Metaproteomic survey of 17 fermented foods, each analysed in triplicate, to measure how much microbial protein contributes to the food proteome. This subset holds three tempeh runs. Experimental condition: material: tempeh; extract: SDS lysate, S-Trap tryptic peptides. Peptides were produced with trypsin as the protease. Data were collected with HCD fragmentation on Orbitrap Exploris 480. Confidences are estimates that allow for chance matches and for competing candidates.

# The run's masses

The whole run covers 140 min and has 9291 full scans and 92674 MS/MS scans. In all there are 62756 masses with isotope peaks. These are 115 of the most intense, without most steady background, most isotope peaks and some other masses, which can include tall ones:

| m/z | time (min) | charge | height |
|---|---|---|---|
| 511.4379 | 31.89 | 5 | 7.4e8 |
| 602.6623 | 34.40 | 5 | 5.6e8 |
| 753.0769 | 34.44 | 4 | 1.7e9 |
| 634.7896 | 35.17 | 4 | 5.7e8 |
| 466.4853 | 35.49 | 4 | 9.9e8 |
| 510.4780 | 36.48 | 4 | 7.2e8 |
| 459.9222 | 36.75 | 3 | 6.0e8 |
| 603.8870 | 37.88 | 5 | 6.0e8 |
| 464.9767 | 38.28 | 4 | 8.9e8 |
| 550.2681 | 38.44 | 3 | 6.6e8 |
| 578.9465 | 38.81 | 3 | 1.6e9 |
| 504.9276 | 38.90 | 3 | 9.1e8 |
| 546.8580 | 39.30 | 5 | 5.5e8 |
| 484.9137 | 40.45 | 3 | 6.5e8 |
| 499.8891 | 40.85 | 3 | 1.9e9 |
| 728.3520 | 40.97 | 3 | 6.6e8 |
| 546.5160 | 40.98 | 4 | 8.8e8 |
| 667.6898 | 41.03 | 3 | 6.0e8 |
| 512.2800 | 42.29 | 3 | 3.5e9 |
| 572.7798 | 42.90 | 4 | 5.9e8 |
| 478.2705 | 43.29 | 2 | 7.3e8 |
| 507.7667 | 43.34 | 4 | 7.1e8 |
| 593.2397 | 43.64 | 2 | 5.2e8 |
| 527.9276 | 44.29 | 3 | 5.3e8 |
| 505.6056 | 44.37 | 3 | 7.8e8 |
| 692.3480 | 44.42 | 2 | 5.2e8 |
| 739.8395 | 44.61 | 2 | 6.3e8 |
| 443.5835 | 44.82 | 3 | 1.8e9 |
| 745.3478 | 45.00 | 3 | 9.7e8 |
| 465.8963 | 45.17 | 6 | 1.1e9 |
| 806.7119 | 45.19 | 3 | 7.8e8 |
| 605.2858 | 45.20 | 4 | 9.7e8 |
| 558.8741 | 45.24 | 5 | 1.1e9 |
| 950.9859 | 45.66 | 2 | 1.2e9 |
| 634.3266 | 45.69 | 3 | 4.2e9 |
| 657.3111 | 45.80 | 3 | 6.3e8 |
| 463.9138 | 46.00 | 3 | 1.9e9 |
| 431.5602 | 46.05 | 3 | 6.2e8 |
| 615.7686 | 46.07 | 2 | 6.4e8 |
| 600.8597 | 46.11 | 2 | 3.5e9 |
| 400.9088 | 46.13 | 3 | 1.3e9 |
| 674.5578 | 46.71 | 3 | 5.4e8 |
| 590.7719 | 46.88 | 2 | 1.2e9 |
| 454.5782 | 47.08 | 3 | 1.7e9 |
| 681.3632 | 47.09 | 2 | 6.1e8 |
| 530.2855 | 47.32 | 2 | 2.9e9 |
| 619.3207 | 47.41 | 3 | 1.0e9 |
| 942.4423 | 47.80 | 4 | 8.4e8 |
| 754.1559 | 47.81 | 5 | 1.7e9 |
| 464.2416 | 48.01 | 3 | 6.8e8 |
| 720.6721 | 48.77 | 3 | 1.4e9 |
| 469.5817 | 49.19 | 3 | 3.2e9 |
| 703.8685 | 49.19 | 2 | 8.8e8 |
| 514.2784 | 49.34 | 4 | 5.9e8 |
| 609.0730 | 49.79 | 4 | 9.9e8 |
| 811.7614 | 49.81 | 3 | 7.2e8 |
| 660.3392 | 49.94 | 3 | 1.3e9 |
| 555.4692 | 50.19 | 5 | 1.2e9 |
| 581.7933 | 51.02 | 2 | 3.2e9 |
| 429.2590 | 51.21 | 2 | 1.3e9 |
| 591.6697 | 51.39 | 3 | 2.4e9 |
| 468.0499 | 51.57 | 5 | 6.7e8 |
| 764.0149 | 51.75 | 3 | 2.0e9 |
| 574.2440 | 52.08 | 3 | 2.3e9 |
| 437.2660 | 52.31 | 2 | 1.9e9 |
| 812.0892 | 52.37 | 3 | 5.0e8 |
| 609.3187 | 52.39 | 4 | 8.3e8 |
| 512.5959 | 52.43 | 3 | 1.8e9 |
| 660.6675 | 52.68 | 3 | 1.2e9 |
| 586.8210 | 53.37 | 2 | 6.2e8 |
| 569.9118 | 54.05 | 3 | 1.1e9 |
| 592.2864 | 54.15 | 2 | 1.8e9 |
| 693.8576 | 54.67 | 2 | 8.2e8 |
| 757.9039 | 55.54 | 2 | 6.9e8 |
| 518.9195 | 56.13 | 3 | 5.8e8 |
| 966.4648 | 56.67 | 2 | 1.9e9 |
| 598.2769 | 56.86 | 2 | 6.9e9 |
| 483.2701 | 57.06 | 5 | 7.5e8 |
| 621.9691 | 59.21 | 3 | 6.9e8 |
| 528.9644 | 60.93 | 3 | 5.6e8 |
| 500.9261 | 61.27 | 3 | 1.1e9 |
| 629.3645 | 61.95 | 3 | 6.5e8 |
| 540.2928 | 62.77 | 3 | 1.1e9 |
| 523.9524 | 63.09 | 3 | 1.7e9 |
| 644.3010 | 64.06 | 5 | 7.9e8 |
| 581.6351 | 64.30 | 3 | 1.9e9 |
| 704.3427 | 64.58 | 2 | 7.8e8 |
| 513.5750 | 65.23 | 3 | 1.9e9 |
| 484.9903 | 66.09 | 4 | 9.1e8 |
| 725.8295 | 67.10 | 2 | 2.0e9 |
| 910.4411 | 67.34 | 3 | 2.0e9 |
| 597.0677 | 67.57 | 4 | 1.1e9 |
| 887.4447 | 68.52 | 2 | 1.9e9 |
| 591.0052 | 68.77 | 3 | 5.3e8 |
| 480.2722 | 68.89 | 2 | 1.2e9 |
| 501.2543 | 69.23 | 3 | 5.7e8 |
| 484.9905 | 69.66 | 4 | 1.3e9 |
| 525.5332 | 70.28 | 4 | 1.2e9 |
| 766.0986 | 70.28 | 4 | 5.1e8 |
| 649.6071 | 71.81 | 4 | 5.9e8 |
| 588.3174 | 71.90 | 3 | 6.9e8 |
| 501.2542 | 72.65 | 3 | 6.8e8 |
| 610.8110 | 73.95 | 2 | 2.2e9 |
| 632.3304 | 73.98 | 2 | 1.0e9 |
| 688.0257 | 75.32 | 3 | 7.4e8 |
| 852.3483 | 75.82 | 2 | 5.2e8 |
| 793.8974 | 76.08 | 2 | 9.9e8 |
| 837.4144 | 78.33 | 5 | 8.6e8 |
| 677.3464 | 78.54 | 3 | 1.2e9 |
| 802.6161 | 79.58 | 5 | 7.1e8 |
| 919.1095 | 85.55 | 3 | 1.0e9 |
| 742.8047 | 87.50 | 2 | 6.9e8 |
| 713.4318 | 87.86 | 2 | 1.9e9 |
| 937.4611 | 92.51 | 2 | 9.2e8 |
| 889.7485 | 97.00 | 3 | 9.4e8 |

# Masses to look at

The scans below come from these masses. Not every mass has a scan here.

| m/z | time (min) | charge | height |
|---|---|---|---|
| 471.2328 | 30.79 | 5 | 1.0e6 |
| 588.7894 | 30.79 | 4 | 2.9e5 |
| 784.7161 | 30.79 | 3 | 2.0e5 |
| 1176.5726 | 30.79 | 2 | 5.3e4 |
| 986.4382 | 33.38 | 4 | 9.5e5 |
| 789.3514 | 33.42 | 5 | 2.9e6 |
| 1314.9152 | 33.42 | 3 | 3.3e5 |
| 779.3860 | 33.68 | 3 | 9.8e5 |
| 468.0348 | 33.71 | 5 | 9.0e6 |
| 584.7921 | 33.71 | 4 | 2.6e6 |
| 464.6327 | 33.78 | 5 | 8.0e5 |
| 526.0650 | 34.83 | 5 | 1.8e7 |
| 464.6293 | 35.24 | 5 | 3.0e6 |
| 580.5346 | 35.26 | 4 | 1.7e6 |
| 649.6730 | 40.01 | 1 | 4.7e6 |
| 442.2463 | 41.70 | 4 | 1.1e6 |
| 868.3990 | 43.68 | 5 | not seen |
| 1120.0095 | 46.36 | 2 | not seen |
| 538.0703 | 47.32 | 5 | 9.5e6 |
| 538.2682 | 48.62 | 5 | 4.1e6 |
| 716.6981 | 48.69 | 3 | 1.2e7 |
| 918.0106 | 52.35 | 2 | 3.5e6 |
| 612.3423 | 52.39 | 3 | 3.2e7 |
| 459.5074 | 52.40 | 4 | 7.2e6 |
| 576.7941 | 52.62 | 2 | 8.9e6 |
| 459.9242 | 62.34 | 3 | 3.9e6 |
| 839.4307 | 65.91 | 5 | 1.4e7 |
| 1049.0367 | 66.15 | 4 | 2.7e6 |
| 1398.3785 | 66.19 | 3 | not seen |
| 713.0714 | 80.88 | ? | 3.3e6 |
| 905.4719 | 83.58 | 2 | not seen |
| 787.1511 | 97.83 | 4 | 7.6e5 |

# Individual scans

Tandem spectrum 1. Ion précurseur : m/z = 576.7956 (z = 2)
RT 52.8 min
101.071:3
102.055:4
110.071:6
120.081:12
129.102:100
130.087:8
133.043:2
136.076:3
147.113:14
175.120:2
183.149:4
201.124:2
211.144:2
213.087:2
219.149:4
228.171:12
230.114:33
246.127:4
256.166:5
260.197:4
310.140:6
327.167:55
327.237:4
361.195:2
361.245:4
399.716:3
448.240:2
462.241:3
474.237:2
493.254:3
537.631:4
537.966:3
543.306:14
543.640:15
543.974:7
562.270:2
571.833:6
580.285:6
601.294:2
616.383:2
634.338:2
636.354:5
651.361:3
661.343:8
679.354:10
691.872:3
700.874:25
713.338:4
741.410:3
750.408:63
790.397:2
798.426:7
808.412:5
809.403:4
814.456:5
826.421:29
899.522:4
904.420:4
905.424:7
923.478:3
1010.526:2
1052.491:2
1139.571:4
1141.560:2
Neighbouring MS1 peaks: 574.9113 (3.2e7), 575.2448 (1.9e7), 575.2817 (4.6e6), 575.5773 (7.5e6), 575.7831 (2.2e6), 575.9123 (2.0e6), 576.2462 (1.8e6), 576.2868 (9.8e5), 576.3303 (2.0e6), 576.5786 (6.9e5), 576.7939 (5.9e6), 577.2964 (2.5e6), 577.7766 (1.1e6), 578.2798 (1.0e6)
Candidate peptides:
1. INQHSVFPPN, 99%
Labelled peaks: 230.114 y2, 327.167 y3, 474.237 y4, 493.254 b4, 580.285 b5, 679.354 b6, 826.421 b7, 923.478 b8, 462.241 b8(2+), 213.087 y2-NH3, 310.140 y3-NH3, 562.270 b5-H2O, 661.343 b6-H2O, 808.412 b7-H2O, 809.403 b7-NH3, 651.361 a6, 798.426 a7, 101.071 imm Q, 110.071 imm H, 120.081 imm F

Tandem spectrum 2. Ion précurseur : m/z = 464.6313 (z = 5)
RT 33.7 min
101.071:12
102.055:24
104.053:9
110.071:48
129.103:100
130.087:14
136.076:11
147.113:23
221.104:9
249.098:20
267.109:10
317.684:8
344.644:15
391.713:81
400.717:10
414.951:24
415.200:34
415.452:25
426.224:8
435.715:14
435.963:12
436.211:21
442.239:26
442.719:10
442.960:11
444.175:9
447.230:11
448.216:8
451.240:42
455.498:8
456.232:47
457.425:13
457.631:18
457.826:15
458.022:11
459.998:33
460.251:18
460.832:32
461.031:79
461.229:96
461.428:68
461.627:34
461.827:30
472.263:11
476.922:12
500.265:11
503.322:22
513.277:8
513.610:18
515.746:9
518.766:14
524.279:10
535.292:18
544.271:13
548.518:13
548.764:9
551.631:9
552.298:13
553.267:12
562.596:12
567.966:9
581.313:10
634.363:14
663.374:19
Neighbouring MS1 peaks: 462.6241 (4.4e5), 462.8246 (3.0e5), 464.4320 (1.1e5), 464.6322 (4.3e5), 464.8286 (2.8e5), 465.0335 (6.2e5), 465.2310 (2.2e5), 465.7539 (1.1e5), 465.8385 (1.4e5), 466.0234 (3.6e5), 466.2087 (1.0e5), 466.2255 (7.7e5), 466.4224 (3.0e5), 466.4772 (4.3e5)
Candidate peptides:
1. (pyro)-QHDQSHGDQNEKKGIMDKIK, 90%
Labelled peaks: 147.113 y1, 503.322 y4, 634.363 y5, 317.684 y5(2+), 535.292 y14(3+), 249.098 b2, 562.596 b15(3+), 129.103 y1-H2O, 130.087 y1-NH3, 221.104 a2, 461.031 parent-H2O(5+), 461.229 parent-NH3(5+), 101.071 imm Q, 102.055 imm E, 104.053 imm M, 110.071 imm H, 461.428 parent-NH3(5+)+i, 461.627 parent-NH3(5+)+2i, 461.827 parent-NH3(5+)+3i

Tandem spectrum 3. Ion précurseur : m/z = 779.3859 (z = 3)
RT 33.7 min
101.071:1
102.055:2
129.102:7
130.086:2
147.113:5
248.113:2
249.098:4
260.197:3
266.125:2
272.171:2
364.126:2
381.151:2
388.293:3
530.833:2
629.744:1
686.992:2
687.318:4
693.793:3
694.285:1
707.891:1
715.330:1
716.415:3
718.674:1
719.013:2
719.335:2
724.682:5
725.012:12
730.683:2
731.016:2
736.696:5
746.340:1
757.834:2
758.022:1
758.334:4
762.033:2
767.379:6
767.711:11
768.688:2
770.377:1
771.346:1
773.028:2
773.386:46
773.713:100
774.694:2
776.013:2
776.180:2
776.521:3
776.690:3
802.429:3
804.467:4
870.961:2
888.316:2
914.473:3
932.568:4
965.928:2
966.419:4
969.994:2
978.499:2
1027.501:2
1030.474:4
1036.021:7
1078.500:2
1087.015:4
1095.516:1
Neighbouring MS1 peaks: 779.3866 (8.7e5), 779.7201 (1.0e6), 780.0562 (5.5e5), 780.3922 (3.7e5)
Candidate peptides:
1. QHDQSHGDQNEKKGIMDKIK, 99%
Labelled peaks: 147.113 y1, 260.197 y2, 388.293 y3, 804.467 y7, 932.568 y8, 530.833 y9(2+), 802.429 y14(2+), 870.961 y15(2+), 914.473 y16(2+), 978.499 y17(2+), 1036.021 y18(2+), 736.696 y19(3+), 266.125 b2, 381.151 b3, 1095.516 b19(2+), 129.102 y1-H2O, 130.086 y1-NH3, 707.891 y12-NH3(2+), 969.994 y17-NH3(2+), 1027.501 y18-NH3(2+), 248.113 b2-H2O, 249.098 b2-NH3, 364.126 b3-NH3, 888.316 b8-NH3, 629.744 b11-H2O(2+), 693.793 b12-H2O(2+), 694.285 b12-NH3(2+), 757.834 b13-H2O(2+), 758.334 b13-NH3(2+), 965.928 b17-H2O(2+), 966.419 b17-NH3(2+), 1030.474 b18-NH3(2+), 1087.015 b19-NH3(2+), 101.071 a1, 773.386 parent-H2O(3+), 773.713 parent-NH3(3+), 102.055 imm E

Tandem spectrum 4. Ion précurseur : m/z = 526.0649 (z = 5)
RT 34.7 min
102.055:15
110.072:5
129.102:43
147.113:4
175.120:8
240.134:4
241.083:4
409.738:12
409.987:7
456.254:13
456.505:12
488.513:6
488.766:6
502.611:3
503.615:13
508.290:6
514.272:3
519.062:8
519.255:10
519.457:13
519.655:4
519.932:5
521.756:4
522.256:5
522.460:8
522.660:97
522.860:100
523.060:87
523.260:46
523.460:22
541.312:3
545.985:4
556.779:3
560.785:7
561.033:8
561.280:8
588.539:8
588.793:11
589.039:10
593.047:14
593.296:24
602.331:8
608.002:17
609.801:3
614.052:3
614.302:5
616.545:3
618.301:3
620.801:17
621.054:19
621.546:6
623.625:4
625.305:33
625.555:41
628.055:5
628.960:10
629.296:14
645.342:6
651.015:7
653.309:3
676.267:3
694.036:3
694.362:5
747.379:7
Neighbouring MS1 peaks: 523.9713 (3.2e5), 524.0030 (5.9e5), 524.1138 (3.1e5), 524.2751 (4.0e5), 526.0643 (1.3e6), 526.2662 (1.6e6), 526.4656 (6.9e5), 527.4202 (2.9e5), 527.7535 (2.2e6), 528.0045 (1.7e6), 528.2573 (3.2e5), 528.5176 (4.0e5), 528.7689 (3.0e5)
Candidate peptides:
1. KEEC(cam)EEGEIPRPRPRPQHPER, 40%
2. anything else, 60%
Labelled peaks: 175.120 y1, 508.290 y12(3+), 545.985 y13(3+), 608.002 y15(3+), 651.015 y16(3+), 694.036 y17(3+), 747.379 y18(3+), 676.267 b5, 240.134 b2-H2O, 522.460 parent-H2O(5+), 522.660 parent-NH3(5+), 102.055 imm E, 110.072 imm H, 522.860 parent-NH3(5+)+i, 523.060 parent-NH3(5+)+2i, 523.260 parent-NH3(5+)+3i

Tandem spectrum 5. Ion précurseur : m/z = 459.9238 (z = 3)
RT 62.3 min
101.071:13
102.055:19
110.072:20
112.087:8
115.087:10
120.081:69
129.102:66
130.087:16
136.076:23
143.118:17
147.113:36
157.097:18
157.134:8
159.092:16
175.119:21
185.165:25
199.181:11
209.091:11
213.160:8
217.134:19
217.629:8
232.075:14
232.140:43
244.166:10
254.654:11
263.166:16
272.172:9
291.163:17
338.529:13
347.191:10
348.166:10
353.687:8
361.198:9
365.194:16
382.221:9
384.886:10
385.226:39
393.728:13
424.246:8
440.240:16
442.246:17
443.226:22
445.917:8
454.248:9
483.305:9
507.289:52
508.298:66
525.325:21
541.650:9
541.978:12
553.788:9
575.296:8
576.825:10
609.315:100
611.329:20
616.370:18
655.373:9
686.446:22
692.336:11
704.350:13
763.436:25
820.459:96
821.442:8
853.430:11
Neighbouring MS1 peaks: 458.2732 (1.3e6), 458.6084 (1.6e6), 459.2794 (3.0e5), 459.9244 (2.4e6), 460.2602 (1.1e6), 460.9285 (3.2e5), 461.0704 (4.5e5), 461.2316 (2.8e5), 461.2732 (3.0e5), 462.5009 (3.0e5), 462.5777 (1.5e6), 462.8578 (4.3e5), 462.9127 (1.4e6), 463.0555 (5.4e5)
Candidate peptides: unknown

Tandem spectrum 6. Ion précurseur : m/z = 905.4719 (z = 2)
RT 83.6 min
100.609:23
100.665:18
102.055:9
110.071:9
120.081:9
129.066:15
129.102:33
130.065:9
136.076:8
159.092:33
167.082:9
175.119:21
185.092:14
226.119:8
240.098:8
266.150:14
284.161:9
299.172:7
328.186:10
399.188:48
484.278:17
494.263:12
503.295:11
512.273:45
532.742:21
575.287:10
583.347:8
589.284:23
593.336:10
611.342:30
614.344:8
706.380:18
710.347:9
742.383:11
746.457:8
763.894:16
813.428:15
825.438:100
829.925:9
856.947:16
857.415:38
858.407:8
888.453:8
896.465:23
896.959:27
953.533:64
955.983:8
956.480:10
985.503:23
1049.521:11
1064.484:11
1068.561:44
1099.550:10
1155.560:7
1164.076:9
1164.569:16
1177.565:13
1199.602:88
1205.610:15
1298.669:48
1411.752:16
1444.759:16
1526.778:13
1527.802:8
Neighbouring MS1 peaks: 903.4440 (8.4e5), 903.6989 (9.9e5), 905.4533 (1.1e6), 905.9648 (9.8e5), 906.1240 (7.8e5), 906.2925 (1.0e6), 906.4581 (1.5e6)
Candidate peptides:
1. PSVDLVMDKPNGPVWR, 99%
Labelled peaks: 175.119 y1, 614.344 y5, 825.438 y7, 953.533 y8, 1068.561 y9, 1199.602 y10, 1298.669 y11, 1411.752 y12, 706.380 y12(2+), 1526.778 y13, 763.894 y13(2+), 813.428 y14(2+), 856.947 y15(2+), 185.092 b2, 284.161 b3, 399.188 b4, 512.273 b5, 611.342 b6, 742.383 b7, 857.415 b8, 985.503 b9, 167.082 b2-H2O, 266.150 b3-H2O, 494.263 b5-H2O, 593.336 b6-H2O, 484.278 a5, 583.347 a6, 896.465 parent-H2O(2+), 896.959 parent-NH3(2+), 328.186 internal VDL, 159.092 imm W

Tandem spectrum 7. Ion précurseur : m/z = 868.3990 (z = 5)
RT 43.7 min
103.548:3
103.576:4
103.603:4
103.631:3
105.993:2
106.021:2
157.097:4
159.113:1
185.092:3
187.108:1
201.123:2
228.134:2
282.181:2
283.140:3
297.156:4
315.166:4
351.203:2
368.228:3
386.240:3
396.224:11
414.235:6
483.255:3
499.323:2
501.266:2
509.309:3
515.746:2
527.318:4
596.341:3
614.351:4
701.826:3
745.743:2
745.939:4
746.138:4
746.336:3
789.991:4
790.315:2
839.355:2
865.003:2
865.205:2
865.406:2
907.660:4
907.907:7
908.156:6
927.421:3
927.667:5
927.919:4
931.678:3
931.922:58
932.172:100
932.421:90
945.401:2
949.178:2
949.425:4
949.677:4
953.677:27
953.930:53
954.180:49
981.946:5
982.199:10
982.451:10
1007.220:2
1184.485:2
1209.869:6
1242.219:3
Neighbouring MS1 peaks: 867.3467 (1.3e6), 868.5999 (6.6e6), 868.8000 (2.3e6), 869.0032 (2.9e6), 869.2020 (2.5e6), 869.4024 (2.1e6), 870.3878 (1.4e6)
Candidate peptides:
1. GGLSVISPPTEEQQQRPEEEEKPDC(cam)DEKDKHC(cam)QSQSR, 90%
Labelled peaks: 515.746 y8(2+), 701.826 y11(2+), 839.355 y13(2+), 945.401 y15(2+), 1209.869 y29(3+), 1242.219 y30(3+), 228.134 b3, 315.166 b4, 414.235 b5, 527.318 b6, 614.351 b7, 297.156 b4-H2O, 396.224 b5-H2O, 509.309 b6-H2O, 596.341 b7-H2O, 386.240 a5, 499.323 a6

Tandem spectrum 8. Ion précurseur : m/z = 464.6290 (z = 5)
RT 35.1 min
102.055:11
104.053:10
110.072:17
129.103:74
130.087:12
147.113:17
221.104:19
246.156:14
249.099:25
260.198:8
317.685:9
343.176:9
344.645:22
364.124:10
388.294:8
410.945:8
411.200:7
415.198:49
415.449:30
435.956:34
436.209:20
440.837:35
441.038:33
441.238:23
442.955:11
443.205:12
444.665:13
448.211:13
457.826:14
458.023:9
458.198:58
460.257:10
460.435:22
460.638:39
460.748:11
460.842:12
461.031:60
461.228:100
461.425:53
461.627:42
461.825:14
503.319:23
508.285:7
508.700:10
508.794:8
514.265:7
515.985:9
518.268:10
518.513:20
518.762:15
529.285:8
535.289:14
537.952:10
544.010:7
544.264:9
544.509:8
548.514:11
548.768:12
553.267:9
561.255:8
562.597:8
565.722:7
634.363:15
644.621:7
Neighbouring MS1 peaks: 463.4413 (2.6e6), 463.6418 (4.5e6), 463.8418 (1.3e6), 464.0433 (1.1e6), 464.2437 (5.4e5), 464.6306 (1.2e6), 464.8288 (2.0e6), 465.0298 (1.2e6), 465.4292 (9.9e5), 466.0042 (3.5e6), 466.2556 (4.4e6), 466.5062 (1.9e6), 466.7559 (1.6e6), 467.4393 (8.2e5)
The same precursor as scan 2. The peaks in common include that scan's b2, b15(3+), y1, y4, y5, y5(2+) and y14(3+).
Candidate peptides:
1. (pyro)-QHDQSHGDQNEKKGIMDKIK, 99%
Labelled peaks: 147.113 y1, 260.198 y2, 388.294 y3, 503.319 y4, 634.363 y5, 317.685 y5(2+), 535.289 y14(3+), 249.099 b2, 364.124 b3, 444.665 b8(2+), 508.700 b9(2+), 565.722 b10(2+), 562.597 b15(3+), 644.621 b17(3+), 129.103 y1-H2O, 130.087 y1-NH3, 221.104 a2, 461.031 parent-H2O(5+), 461.228 parent-NH3(5+), 102.055 imm E, 104.053 imm M, 110.072 imm H, 461.425 parent-NH3(5+)+i, 461.627 parent-NH3(5+)+2i, 461.825 parent-NH3(5+)+3i

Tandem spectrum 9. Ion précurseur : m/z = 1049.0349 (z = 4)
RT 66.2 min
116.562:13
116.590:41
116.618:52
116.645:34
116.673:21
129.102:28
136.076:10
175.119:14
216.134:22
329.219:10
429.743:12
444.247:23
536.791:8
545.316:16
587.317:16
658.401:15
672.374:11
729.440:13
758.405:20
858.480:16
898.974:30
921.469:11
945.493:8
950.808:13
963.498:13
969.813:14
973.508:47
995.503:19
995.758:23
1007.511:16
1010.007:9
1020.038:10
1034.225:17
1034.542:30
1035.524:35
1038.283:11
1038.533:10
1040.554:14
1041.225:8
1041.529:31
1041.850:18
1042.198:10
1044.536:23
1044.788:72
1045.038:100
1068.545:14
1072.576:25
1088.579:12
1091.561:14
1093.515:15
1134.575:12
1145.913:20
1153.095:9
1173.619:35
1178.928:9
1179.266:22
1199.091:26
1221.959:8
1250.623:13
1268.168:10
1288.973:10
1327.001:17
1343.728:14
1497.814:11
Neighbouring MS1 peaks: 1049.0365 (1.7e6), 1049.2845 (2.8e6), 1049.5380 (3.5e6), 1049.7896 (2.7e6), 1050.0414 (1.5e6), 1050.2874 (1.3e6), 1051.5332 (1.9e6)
Candidate peptides:
1. SKLDSQVYGDHTSQITKEHLEPNLEGLTVDEAIQNKR, 99%
Labelled peaks: 175.119 y1, 545.316 y4, 658.401 y5, 729.440 y6, 858.480 y7, 429.743 y7(2+), 973.508 y8, 1072.576 y9, 536.791 y9(2+), 1173.619 y10, 587.317 y10(2+), 1343.728 y12, 672.374 y12(2+), 898.974 y16(2+), 963.498 y17(2+), 1020.038 y18(2+), 1088.579 y19(2+), 1153.095 y20(2+), 1091.561 y29(3+), 1145.913 y30(3+), 1178.928 y31(3+), 1250.623 y33(3+), 1288.973 y34(3+), 216.134 b2, 329.219 b3, 444.247 b4, 758.405 b7, 921.469 b8, 1093.515 b10, 1134.575 b20(2+), 1199.091 b21(2+), 950.808 b25(3+), 969.813 b26(3+), 1007.511 b27(3+), 1044.536 parent-H2O(4+), 1044.788 parent-NH3(4+), 136.076 imm Y, 1045.038 parent-NH3(4+)+i, 1179.266 y31(3+)+i

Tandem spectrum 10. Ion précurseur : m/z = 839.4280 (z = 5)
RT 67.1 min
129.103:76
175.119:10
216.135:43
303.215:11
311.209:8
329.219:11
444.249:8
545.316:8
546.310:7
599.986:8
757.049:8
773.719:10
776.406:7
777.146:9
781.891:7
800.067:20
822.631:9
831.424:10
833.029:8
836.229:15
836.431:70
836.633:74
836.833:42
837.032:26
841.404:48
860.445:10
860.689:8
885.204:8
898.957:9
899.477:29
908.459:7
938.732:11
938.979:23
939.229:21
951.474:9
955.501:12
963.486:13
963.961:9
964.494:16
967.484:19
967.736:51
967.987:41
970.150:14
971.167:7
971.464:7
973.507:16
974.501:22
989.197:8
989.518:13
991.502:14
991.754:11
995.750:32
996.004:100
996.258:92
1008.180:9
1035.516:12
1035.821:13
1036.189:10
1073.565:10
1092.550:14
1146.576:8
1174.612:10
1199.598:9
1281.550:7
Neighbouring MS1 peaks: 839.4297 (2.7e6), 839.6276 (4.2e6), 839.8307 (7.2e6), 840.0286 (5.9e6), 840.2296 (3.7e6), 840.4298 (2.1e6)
The same neutral mass as scan 9, in a different charge state. Shared peaks include that scan's b2, b3, b4, y1, y4 and y8.
Candidate peptides:
1. SKLDSQVYGDHTSQITKEHLEPNLEGLTVDEAIQNKR, 60%
2. anything else, 40%
Labelled peaks: 175.119 y1, 303.215 y2, 545.316 y4, 973.507 y8, 216.135 b2, 329.219 b3, 444.249 b4, 955.501 y8-H2O, 311.209 b3-H2O

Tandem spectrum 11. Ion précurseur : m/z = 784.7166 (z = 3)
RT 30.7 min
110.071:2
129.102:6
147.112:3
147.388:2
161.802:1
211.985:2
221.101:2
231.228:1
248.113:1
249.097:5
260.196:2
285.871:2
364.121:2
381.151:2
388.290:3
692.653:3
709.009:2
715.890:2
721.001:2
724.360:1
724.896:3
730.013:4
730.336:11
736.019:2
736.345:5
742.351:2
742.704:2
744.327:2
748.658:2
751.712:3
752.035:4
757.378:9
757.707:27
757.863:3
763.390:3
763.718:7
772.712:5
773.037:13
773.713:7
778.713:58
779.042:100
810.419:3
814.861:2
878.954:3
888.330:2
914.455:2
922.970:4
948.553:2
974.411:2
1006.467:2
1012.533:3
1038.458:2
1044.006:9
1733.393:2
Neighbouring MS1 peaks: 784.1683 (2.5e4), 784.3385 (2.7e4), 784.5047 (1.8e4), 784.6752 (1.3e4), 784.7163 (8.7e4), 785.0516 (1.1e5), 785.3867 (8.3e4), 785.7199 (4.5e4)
Relative to scan 3, this peptide measures about 15.99 Da heavier. The peaks in common include scan 3's b3, y1, y2 and y3. Moved by the same mass, divided by the ion's charge: that scan's y8 to 948.553, y14(2+) to 810.419, y15(2+) to 878.954, y18(2+) to 1044.006.
Candidate peptides:
1. QHDQSHGDQNEKKGIM(ox)DKIK, 90%
Labelled peaks: 147.112 y1, 260.196 y2, 388.290 y3, 948.553 y8, 810.419 y14(2+), 878.954 y15(2+), 1044.006 y18(2+), 381.151 b3, 129.102 y1-H2O, 715.890 y12-NH3(2+), 248.113 b2-H2O, 249.097 b2-NH3, 364.121 b3-NH3, 888.330 b8-NH3, 974.411 b17-NH3(2+), 1038.458 b18-NH3(2+), 778.713 parent-H2O(3+), 779.042 parent-NH3(3+), 110.071 imm H

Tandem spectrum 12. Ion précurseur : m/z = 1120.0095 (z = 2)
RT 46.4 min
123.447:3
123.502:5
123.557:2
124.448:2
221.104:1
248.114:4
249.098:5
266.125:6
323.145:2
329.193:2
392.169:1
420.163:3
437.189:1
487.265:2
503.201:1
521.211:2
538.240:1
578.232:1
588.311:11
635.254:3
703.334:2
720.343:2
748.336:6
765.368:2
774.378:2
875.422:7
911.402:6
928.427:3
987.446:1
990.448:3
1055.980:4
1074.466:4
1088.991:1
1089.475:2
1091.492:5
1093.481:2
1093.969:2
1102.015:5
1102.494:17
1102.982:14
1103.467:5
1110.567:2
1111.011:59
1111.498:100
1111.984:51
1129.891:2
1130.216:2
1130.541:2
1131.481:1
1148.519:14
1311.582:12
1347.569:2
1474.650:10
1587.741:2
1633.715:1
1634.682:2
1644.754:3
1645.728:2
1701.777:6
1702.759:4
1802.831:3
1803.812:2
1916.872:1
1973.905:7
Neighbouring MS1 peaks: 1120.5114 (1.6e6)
Candidate peptides:
1. QHGNTGGLYYGTDTADTGTGPR, 99%
Labelled peaks: 329.193 y3, 487.265 y5, 588.311 y6, 703.334 y7, 774.378 y8, 875.422 y9, 990.448 y10, 1311.582 y13, 1474.650 y14, 1587.741 y15, 1644.754 y16, 1701.777 y17, 1802.831 y18, 1916.872 y19, 1973.905 y20, 987.446 y20(2+), 1055.980 y21(2+), 266.125 b2, 323.145 b3, 437.189 b4, 538.240 b5, 765.368 b8, 928.427 b9, 1091.492 b10, 1148.519 b11, 248.114 b2-H2O, 249.098 b2-NH3, 420.163 b4-NH3, 521.211 b5-NH3, 578.232 b6-NH3, 635.254 b7-NH3, 748.336 b8-NH3, 911.402 b9-NH3, 1074.466 b10-NH3, 1131.481 b11-NH3, 1347.569 b13-NH3, 1633.715 b16-H2O, 1634.682 b16-NH3, 1111.011 parent-H2O(2+), 1111.498 parent-NH3(2+)

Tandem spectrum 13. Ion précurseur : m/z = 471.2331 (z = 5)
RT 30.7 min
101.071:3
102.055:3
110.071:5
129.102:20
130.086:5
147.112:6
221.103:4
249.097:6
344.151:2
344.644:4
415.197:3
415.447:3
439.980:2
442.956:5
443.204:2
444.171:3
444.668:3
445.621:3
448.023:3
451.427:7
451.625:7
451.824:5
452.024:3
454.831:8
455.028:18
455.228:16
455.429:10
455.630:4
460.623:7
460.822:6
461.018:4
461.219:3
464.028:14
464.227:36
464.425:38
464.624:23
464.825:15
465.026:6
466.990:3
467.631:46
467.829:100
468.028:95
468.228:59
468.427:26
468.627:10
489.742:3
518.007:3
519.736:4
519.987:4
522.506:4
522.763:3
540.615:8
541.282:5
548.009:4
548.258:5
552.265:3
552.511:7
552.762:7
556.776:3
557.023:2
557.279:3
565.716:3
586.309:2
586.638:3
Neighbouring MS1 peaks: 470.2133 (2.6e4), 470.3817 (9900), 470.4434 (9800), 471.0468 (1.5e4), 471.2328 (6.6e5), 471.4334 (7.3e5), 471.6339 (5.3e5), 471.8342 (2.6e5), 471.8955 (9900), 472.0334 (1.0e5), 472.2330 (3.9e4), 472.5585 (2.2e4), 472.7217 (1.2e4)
Candidate peptides:
1. QHDQSHGDQNEKKGIM(ox)DKIK, 60%
2. anything else, 40%
Labelled peaks: 147.112 y1, 540.615 y14(3+), 586.309 y15(3+), 445.621 y19(5+), 129.102 y1-H2O, 130.086 y1-NH3, 249.097 b2-NH3, 444.171 b8-H2O(2+), 444.668 b8-NH3(2+), 565.716 b10-NH3(2+), 101.071 a1, 467.631 parent-H2O(5+), 467.829 parent-NH3(5+), 102.055 imm E, 110.071 imm H, 468.028 parent-NH3(5+)+i, 468.228 parent-NH3(5+)+2i, 468.427 parent-NH3(5+)+3i

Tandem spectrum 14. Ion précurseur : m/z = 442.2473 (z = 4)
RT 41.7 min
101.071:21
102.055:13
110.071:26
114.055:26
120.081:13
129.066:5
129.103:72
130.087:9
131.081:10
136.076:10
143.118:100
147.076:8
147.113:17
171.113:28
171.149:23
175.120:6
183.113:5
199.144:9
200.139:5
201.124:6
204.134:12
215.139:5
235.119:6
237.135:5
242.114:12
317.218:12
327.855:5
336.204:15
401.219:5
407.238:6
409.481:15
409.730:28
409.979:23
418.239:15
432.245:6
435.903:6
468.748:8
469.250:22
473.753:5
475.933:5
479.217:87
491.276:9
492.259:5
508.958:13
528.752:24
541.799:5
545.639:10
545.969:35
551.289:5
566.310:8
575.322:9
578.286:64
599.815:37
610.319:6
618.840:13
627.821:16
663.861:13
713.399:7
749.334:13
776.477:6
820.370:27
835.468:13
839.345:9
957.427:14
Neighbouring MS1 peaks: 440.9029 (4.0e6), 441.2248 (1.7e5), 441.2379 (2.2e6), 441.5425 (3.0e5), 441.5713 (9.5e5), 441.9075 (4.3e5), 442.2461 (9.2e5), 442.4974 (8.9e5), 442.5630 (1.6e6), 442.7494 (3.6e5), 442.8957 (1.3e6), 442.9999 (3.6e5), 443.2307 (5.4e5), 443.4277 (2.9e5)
Candidate peptides:
1. (ac)-AQVVKPHEPKTQSFK, 99%
Labelled peaks: 147.113 y1, 610.319 y5, 835.468 y7, 418.239 y7(2+), 551.289 y9(2+), 599.815 y10(2+), 663.861 y11(2+), 713.399 y12(2+), 475.933 y12(3+), 508.958 y13(3+), 114.055 b1, 242.114 b2, 129.103 y1-H2O, 130.087 y1-NH3, 473.753 y8-H2O(2+), 492.259 internal KPHE, 101.071 imm Q, 102.055 imm E, 110.071 imm H, 120.081 imm F
Apparently also in the isolation window: AVVVHADSDDLGK (3+, m/z 442.56): 171.113 b2, 204.134 y2, 317.218 y3, 432.245 y4, 749.334 y7, 820.370 y8, 957.427 y9

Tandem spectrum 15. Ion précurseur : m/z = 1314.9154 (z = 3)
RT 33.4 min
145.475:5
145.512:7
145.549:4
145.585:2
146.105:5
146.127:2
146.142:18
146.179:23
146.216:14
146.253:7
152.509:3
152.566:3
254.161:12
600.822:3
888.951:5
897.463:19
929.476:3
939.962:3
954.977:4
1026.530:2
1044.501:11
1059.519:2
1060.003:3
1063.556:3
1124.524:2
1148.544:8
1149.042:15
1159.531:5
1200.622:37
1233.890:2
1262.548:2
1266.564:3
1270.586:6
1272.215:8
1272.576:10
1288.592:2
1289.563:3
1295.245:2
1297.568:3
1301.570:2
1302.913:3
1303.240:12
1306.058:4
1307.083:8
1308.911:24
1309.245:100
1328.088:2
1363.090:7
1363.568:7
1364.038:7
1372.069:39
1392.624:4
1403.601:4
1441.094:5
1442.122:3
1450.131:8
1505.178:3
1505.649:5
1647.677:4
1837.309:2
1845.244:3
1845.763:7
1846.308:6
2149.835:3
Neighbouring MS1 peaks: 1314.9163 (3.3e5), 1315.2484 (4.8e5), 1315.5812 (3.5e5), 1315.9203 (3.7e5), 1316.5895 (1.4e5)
Candidate peptides:
1. RPSHGKHEDDEDEDEEEDQPRPDHPPQRPSRPE, 90%
Labelled peaks: 1063.556 y9, 1200.622 y10, 600.822 y10(2+), 897.463 y15(2+), 954.977 y16(2+), 1148.544 y19(2+), 1270.586 y21(2+), 1328.088 y22(2+), 1392.624 y23(2+), 1450.131 y24(2+), 254.161 b2, 929.476 b8, 1044.501 b9, 1159.531 b10, 1288.592 b11, 1403.601 b12, 1647.677 b14, 2149.835 b18, 1372.069 b23(2+), 888.951 y15-NH3(2+), 1441.094 y24-H2O(2+), 1306.058 b22-NH3(2+), 1363.568 b23-NH3(2+), 1308.911 parent-H2O(3+), 1309.245 parent-NH3(3+), 1149.042 y19(2+)+i

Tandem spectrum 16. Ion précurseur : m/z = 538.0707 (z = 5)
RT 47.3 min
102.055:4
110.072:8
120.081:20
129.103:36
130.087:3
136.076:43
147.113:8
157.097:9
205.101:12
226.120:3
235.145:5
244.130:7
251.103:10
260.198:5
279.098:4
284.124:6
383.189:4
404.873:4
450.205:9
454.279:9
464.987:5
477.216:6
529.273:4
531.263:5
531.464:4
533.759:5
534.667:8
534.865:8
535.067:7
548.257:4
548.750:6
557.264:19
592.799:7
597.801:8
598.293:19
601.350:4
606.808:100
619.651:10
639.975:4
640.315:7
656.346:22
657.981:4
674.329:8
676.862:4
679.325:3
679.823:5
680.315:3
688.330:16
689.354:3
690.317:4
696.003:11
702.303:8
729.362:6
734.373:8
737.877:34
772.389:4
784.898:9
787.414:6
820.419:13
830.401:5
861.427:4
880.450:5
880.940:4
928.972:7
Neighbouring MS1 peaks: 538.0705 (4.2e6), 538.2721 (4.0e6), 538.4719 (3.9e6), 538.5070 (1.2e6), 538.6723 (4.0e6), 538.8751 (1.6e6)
Candidate peptides:
1. KDQNSEKPGEVYVPRDENFGHLK, 99%
Labelled peaks: 147.113 y1, 260.198 y2, 454.279 y4, 601.350 y5, 656.346 y11(2+), 787.414 y13(2+), 880.450 y15(2+), 928.972 y16(2+), 619.651 y16(3+), 734.373 y19(3+), 772.389 y20(3+), 244.130 b2, 702.303 b6, 830.401 b7, 557.264 b10(2+), 404.873 b11(3+), 688.330 b12(2+), 657.981 b17(3+), 696.003 b18(3+), 129.103 y1-H2O, 130.087 y1-NH3, 226.120 b2-H2O, 548.257 b10-H2O(2+), 548.750 b10-NH3(2+), 679.325 b12-H2O(2+), 679.823 b12-NH3(2+), 534.667 parent-NH3(5+), 284.124 internal PGE, 102.055 imm E, 110.072 imm H, 120.081 imm F, 136.076 imm Y, 534.865 parent-NH3(5+)+i, 535.067 parent-NH3(5+)+2i

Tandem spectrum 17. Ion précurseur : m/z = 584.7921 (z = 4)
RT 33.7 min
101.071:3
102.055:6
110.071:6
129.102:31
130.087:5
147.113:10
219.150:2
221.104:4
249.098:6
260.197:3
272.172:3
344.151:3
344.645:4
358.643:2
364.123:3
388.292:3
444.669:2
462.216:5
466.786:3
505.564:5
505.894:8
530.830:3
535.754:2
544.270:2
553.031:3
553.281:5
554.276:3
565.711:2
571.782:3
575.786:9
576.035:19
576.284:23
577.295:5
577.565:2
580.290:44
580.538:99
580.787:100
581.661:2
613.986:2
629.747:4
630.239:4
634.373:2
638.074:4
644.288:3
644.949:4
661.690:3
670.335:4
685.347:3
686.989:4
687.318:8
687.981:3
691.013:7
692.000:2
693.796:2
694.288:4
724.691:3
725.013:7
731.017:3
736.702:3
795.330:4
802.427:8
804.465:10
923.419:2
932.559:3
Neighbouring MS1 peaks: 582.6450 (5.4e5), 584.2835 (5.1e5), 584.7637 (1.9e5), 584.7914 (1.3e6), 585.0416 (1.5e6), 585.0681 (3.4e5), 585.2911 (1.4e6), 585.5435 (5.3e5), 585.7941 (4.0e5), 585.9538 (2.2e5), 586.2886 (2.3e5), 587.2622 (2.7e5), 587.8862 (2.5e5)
The same neutral mass as scan 3, at another charge and at about the same time. The peaks in common include scan 3's y1, y2, y3, y7, y8, y9(2+), y14(2+) and y19(3+).
Candidate peptides:
1. QHDQSHGDQNEKKGIMDKIK, 90%
Labelled peaks: 147.113 y1, 260.197 y2, 388.292 y3, 804.465 y7, 932.559 y8, 466.786 y8(2+), 530.830 y9(2+), 802.427 y14(2+), 691.013 y18(3+), 736.702 y19(3+), 129.102 y1-H2O, 130.087 y1-NH3, 249.098 b2-NH3, 364.123 b3-NH3, 358.643 b6-NH3(2+), 444.669 b8-NH3(2+), 565.711 b10-NH3(2+), 629.747 b11-H2O(2+), 630.239 b11-NH3(2+), 693.796 b12-H2O(2+), 694.288 b12-NH3(2+), 101.071 a1, 580.290 parent-H2O(4+), 580.538 parent-NH3(4+), 102.055 imm E, 110.071 imm H, 580.787 parent-NH3(4+)+i

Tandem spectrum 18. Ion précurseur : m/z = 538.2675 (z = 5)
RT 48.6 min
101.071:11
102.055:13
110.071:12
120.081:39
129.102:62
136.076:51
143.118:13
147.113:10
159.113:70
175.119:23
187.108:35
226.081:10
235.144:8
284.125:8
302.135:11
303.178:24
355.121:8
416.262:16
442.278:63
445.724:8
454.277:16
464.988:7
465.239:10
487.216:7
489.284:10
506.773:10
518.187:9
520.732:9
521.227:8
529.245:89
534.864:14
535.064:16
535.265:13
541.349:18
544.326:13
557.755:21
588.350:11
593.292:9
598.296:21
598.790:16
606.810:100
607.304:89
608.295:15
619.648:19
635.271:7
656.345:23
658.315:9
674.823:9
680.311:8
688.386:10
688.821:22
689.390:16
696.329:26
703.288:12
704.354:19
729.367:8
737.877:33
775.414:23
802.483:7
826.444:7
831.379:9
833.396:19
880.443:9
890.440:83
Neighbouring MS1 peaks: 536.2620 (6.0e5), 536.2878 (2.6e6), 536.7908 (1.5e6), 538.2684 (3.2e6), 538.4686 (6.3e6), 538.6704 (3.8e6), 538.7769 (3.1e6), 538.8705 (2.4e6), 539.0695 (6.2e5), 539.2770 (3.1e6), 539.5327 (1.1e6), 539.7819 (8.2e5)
Compared with scan 16, the neutral mass is about 0.98 Da heavier. Recurring here: scan 16's y1, y4, y11(2+), y15(2+) and y16(3+). Shifted by that mass, divided by the ion's charge: that scan's b6 to 703.288, b7 to 831.379, b10(2+) to 557.755, b12(2+) to 688.821, b17(3+) to 658.315.
Candidate peptides:
1. KDQN(deam)SEKPGEVYVPRDENFGHLK, 75%
2. KDQ(deam)NSEKPGEVYVPRDENFGHLK, 20%
The peaks do not settle the modification site.
Labelled peaks (top candidate): 147.113 y1, 454.277 y4, 606.810 y10(2+), 656.345 y11(2+), 737.877 y12(2+), 880.443 y15(2+), 619.648 y16(3+), 487.216 b4, 703.288 b6, 831.379 b7, 557.755 b10(2+), 688.821 b12(2+), 658.315 b17(3+), 696.329 b18(3+), 129.102 y1-H2O, 598.296 y10-NH3(2+), 729.367 y12-NH3(2+), 680.311 b12-NH3(2+), 534.864 parent-NH3(5+), 284.125 internal PGE, 101.071 imm Q, 102.055 imm E, 110.071 imm H, 120.081 imm F, 136.076 imm Y, 535.064 parent-NH3(5+)+i, 535.265 parent-NH3(5+)+2i

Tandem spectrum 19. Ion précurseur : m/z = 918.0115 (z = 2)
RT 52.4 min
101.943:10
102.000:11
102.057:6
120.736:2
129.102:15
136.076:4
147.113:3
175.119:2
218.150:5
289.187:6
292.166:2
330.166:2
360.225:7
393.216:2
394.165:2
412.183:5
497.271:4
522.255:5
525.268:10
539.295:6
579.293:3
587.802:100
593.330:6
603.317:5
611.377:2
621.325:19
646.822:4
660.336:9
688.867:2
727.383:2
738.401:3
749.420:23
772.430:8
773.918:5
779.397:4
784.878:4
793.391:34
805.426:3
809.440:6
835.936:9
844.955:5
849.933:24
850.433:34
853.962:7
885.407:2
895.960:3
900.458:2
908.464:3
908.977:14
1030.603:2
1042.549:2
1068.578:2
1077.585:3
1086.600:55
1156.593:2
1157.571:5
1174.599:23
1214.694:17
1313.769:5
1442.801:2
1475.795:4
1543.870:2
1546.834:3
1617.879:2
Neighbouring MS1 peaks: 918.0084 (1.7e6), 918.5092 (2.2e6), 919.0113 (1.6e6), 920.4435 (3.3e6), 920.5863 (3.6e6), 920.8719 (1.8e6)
Candidate peptides:
1. KYTEVKPALTNMVAAAK, 99%
Labelled peaks: 147.113 y1, 218.150 y2, 289.187 y3, 360.225 y4, 805.426 y8, 1086.600 y11, 1214.694 y12, 1313.769 y13, 1442.801 y14, 772.430 y15(2+), 853.962 y16(2+), 292.166 b2, 393.216 b3, 522.255 b4, 621.325 b5, 749.420 b6, 1030.603 b9, 688.867 b12(2+), 1475.795 b13, 738.401 b13(2+), 1546.834 b14, 773.918 b14(2+), 1617.879 b15, 809.440 b15(2+), 844.955 b16(2+), 129.102 y1-H2O, 603.317 b5-H2O, 593.330 a5, 330.166 internal TEV, 497.271 internal PALTN, 136.076 imm Y

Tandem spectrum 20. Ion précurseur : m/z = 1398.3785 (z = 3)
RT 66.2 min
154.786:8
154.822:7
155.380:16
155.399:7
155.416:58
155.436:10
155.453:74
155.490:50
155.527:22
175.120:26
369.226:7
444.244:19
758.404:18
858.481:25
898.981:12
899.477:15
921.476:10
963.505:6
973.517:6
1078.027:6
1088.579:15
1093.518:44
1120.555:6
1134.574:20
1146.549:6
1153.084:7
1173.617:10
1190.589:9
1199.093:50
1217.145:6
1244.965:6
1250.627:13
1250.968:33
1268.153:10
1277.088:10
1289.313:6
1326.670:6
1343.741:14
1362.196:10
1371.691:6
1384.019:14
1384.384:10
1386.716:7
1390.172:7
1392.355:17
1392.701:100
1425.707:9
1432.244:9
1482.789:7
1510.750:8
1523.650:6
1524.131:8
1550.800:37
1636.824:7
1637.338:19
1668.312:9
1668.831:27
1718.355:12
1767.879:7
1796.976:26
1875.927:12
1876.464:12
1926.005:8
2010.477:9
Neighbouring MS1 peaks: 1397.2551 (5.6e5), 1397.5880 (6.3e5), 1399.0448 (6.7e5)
The same neutral mass as scan 9, in a different charge state and at about the same time. Recurring here: that scan's y7, y8, y10, y12, y16(2+), y17(2+), y19(2+) and y20(2+).
Candidate peptides:
1. SKLDSQVYGDHTSQITKEHLEPNLEGLTVDEAIQNKR, 90%
Labelled peaks: 175.120 y1, 858.481 y7, 973.517 y8, 1173.617 y10, 1343.741 y12, 1796.976 y16, 898.981 y16(2+), 1926.005 y17, 963.505 y17(2+), 1088.579 y19(2+), 1153.084 y20(2+), 1217.145 y21(2+), 1550.800 y27(2+), 1636.824 y29(2+), 1718.355 y30(2+), 1767.879 y31(2+), 1326.670 y35(3+), 444.244 b4, 758.404 b7, 921.476 b8, 1093.518 b10, 1078.027 b19(2+), 1134.574 b20(2+), 1199.093 b21(2+), 1425.707 b25(2+), 1510.750 b27(2+), 1668.312 b30(2+), 1190.589 b21-NH3(2+), 1392.355 parent-H2O(3+), 1392.701 parent-NH3(3+), 899.477 y16(2+)+i, 1637.338 y29(2+)+i

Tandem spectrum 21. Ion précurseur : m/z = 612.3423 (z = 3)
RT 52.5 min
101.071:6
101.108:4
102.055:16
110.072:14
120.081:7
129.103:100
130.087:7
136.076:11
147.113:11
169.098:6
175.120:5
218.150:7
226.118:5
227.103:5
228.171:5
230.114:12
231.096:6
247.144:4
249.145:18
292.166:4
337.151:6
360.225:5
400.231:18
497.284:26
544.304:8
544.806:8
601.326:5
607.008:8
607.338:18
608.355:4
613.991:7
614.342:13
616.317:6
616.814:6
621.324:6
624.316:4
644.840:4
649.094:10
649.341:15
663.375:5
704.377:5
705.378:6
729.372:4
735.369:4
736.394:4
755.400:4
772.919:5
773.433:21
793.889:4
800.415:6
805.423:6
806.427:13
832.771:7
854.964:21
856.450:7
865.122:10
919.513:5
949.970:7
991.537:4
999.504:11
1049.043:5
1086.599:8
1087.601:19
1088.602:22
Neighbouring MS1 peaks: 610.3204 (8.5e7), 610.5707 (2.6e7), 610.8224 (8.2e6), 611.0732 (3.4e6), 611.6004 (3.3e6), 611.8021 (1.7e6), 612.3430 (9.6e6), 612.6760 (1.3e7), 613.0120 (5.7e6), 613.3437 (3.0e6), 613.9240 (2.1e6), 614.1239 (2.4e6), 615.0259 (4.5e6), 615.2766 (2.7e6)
Same neutral mass as scan 19, at another charge and at about the same time. Shared peaks include scan 19's b2, b5, y1, y2, y4, y8 and y11.
Candidate peptides:
1. KYTEVKPALTNMVAAAK, 90%
Labelled peaks: 147.113 y1, 218.150 y2, 360.225 y4, 704.377 y7, 805.423 y8, 1086.599 y11, 292.166 b2, 621.324 b5, 129.103 y1-H2O, 130.087 y1-NH3, 614.342 b11-H2O(2+), 101.108 a1, 102.055 imm E, 136.076 imm Y

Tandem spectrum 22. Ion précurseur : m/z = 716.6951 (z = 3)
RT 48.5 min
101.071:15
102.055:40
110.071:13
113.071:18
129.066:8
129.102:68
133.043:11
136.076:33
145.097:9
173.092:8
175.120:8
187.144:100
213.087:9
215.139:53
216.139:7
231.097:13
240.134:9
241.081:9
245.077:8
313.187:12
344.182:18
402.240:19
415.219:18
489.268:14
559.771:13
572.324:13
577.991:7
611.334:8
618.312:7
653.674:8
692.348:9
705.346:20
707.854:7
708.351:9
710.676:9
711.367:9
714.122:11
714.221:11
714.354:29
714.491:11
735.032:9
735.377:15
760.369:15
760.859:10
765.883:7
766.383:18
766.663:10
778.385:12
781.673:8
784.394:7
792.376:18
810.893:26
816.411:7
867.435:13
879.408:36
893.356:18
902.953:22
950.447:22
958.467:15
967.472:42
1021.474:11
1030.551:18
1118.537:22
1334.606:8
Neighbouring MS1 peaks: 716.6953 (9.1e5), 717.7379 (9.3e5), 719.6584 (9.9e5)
Candidate peptides:
1. TLEALTGKDTPAASSSESPSKA, 99%
Labelled peaks: 402.240 y4, 489.268 y5, 618.312 y6, 705.346 y7, 792.376 y8, 879.408 y9, 950.447 y10, 1021.474 y11, 1118.537 y12, 559.771 y12(2+), 1334.606 y14, 760.369 y16(2+), 810.893 y17(2+), 867.435 y18(2+), 902.953 y19(2+), 967.472 y20(2+), 215.139 b2, 344.182 b3, 415.219 b4, 1030.551 b10, 765.883 b16(2+), 958.467 y20-H2O(2+), 611.334 b6-H2O, 187.144 a2, 240.134 internal PAA, 313.187 internal PSK, 102.055 imm E

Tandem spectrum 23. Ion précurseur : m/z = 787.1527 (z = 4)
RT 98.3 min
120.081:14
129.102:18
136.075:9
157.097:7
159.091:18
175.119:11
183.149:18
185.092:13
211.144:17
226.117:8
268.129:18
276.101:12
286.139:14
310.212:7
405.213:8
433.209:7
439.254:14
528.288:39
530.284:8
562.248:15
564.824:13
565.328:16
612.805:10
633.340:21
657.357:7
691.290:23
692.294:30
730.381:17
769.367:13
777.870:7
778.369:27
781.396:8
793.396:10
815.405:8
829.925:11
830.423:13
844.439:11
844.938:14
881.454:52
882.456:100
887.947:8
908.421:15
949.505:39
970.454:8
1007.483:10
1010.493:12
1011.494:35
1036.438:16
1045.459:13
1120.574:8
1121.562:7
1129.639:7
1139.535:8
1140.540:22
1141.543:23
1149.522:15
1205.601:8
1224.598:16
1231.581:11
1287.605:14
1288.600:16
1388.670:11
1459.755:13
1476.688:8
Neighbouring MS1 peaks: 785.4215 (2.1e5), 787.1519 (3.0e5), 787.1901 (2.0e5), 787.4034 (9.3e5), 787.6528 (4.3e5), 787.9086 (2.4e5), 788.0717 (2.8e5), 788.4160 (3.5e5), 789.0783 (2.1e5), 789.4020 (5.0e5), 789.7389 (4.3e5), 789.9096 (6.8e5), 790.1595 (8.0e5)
Candidate peptides:
1. YAVIC(cam)QEN(deam)GLVPIVEPEILVDGSHDIHK, 75%
2. YAVIC(cam)Q(deam)ENGLVPIVEPEILVDGSHDIHK, 5%
3. anything else, 20%
The peaks do not settle the modification site.
Labelled peaks (top candidate): 793.396 y7, 908.421 y8, 1007.483 y9, 1120.574 y10, 1459.755 y13, 730.381 y13(2+), 844.439 y15(2+), 949.505 y17(2+), 633.340 y17(3+), 1036.438 b9, 1149.522 b10, 129.102 y1-H2O, 136.075 imm Y, 844.938 y15(2+)+i

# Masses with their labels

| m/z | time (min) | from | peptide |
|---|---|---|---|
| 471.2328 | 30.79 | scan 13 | QHDQSHGDQNEKKGIM(ox)DKIK (uncertain) |
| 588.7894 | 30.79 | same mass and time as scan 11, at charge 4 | QHDQSHGDQNEKKGIM(ox)DKIK |
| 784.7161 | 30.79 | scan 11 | QHDQSHGDQNEKKGIM(ox)DKIK |
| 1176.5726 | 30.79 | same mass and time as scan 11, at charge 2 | QHDQSHGDQNEKKGIM(ox)DKIK |
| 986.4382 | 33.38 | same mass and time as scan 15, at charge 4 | RPSHGKHEDDEDEDEEEDQPRPDHPPQRPSRPE |
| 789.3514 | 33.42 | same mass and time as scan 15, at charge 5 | RPSHGKHEDDEDEDEEEDQPRPDHPPQRPSRPE |
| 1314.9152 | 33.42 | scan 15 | RPSHGKHEDDEDEDEEEDQPRPDHPPQRPSRPE |
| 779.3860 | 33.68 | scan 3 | QHDQSHGDQNEKKGIMDKIK |
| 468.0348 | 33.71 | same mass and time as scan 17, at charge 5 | QHDQSHGDQNEKKGIMDKIK |
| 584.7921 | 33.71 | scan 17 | QHDQSHGDQNEKKGIMDKIK |
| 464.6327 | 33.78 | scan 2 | (pyro)-QHDQSHGDQNEKKGIMDKIK |
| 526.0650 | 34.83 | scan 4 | KEEC(cam)EEGEIPRPRPRPQHPER (only a guess) |
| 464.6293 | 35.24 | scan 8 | (pyro)-QHDQSHGDQNEKKGIMDKIK |
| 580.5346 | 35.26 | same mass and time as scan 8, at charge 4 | (pyro)-QHDQSHGDQNEKKGIMDKIK |
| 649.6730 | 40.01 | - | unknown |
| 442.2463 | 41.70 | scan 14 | (ac)-AQVVKPHEPKTQSFK |
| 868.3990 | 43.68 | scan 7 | GGLSVISPPTEEQQQRPEEEEKPDC(cam)DEKDKHC(cam)QSQSR |
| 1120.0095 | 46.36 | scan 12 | QHGNTGGLYYGTDTADTGTGPR |
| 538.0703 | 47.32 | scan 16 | KDQNSEKPGEVYVPRDENFGHLK |
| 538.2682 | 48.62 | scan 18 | KDQN(deam)SEKPGEVYVPRDENFGHLK (site uncertain) |
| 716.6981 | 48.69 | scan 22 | TLEALTGKDTPAASSSESPSKA |
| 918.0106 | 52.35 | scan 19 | KYTEVKPALTNMVAAAK |
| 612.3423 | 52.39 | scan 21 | KYTEVKPALTNMVAAAK |
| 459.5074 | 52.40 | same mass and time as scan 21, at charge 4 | KYTEVKPALTNMVAAAK |
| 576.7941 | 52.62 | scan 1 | INQHSVFPPN |
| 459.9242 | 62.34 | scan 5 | unknown |
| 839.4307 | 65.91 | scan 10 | SKLDSQVYGDHTSQITKEHLEPNLEGLTVDEAIQNKR (uncertain) |
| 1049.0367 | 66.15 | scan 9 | SKLDSQVYGDHTSQITKEHLEPNLEGLTVDEAIQNKR |
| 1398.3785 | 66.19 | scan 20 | SKLDSQVYGDHTSQITKEHLEPNLEGLTVDEAIQNKR |
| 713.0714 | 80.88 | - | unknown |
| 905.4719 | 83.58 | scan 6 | PSVDLVMDKPNGPVWR |
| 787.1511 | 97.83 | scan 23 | YAVIC(cam)QEN(deam)GLVPIVEPEILVDGSHDIHK (uncertain) |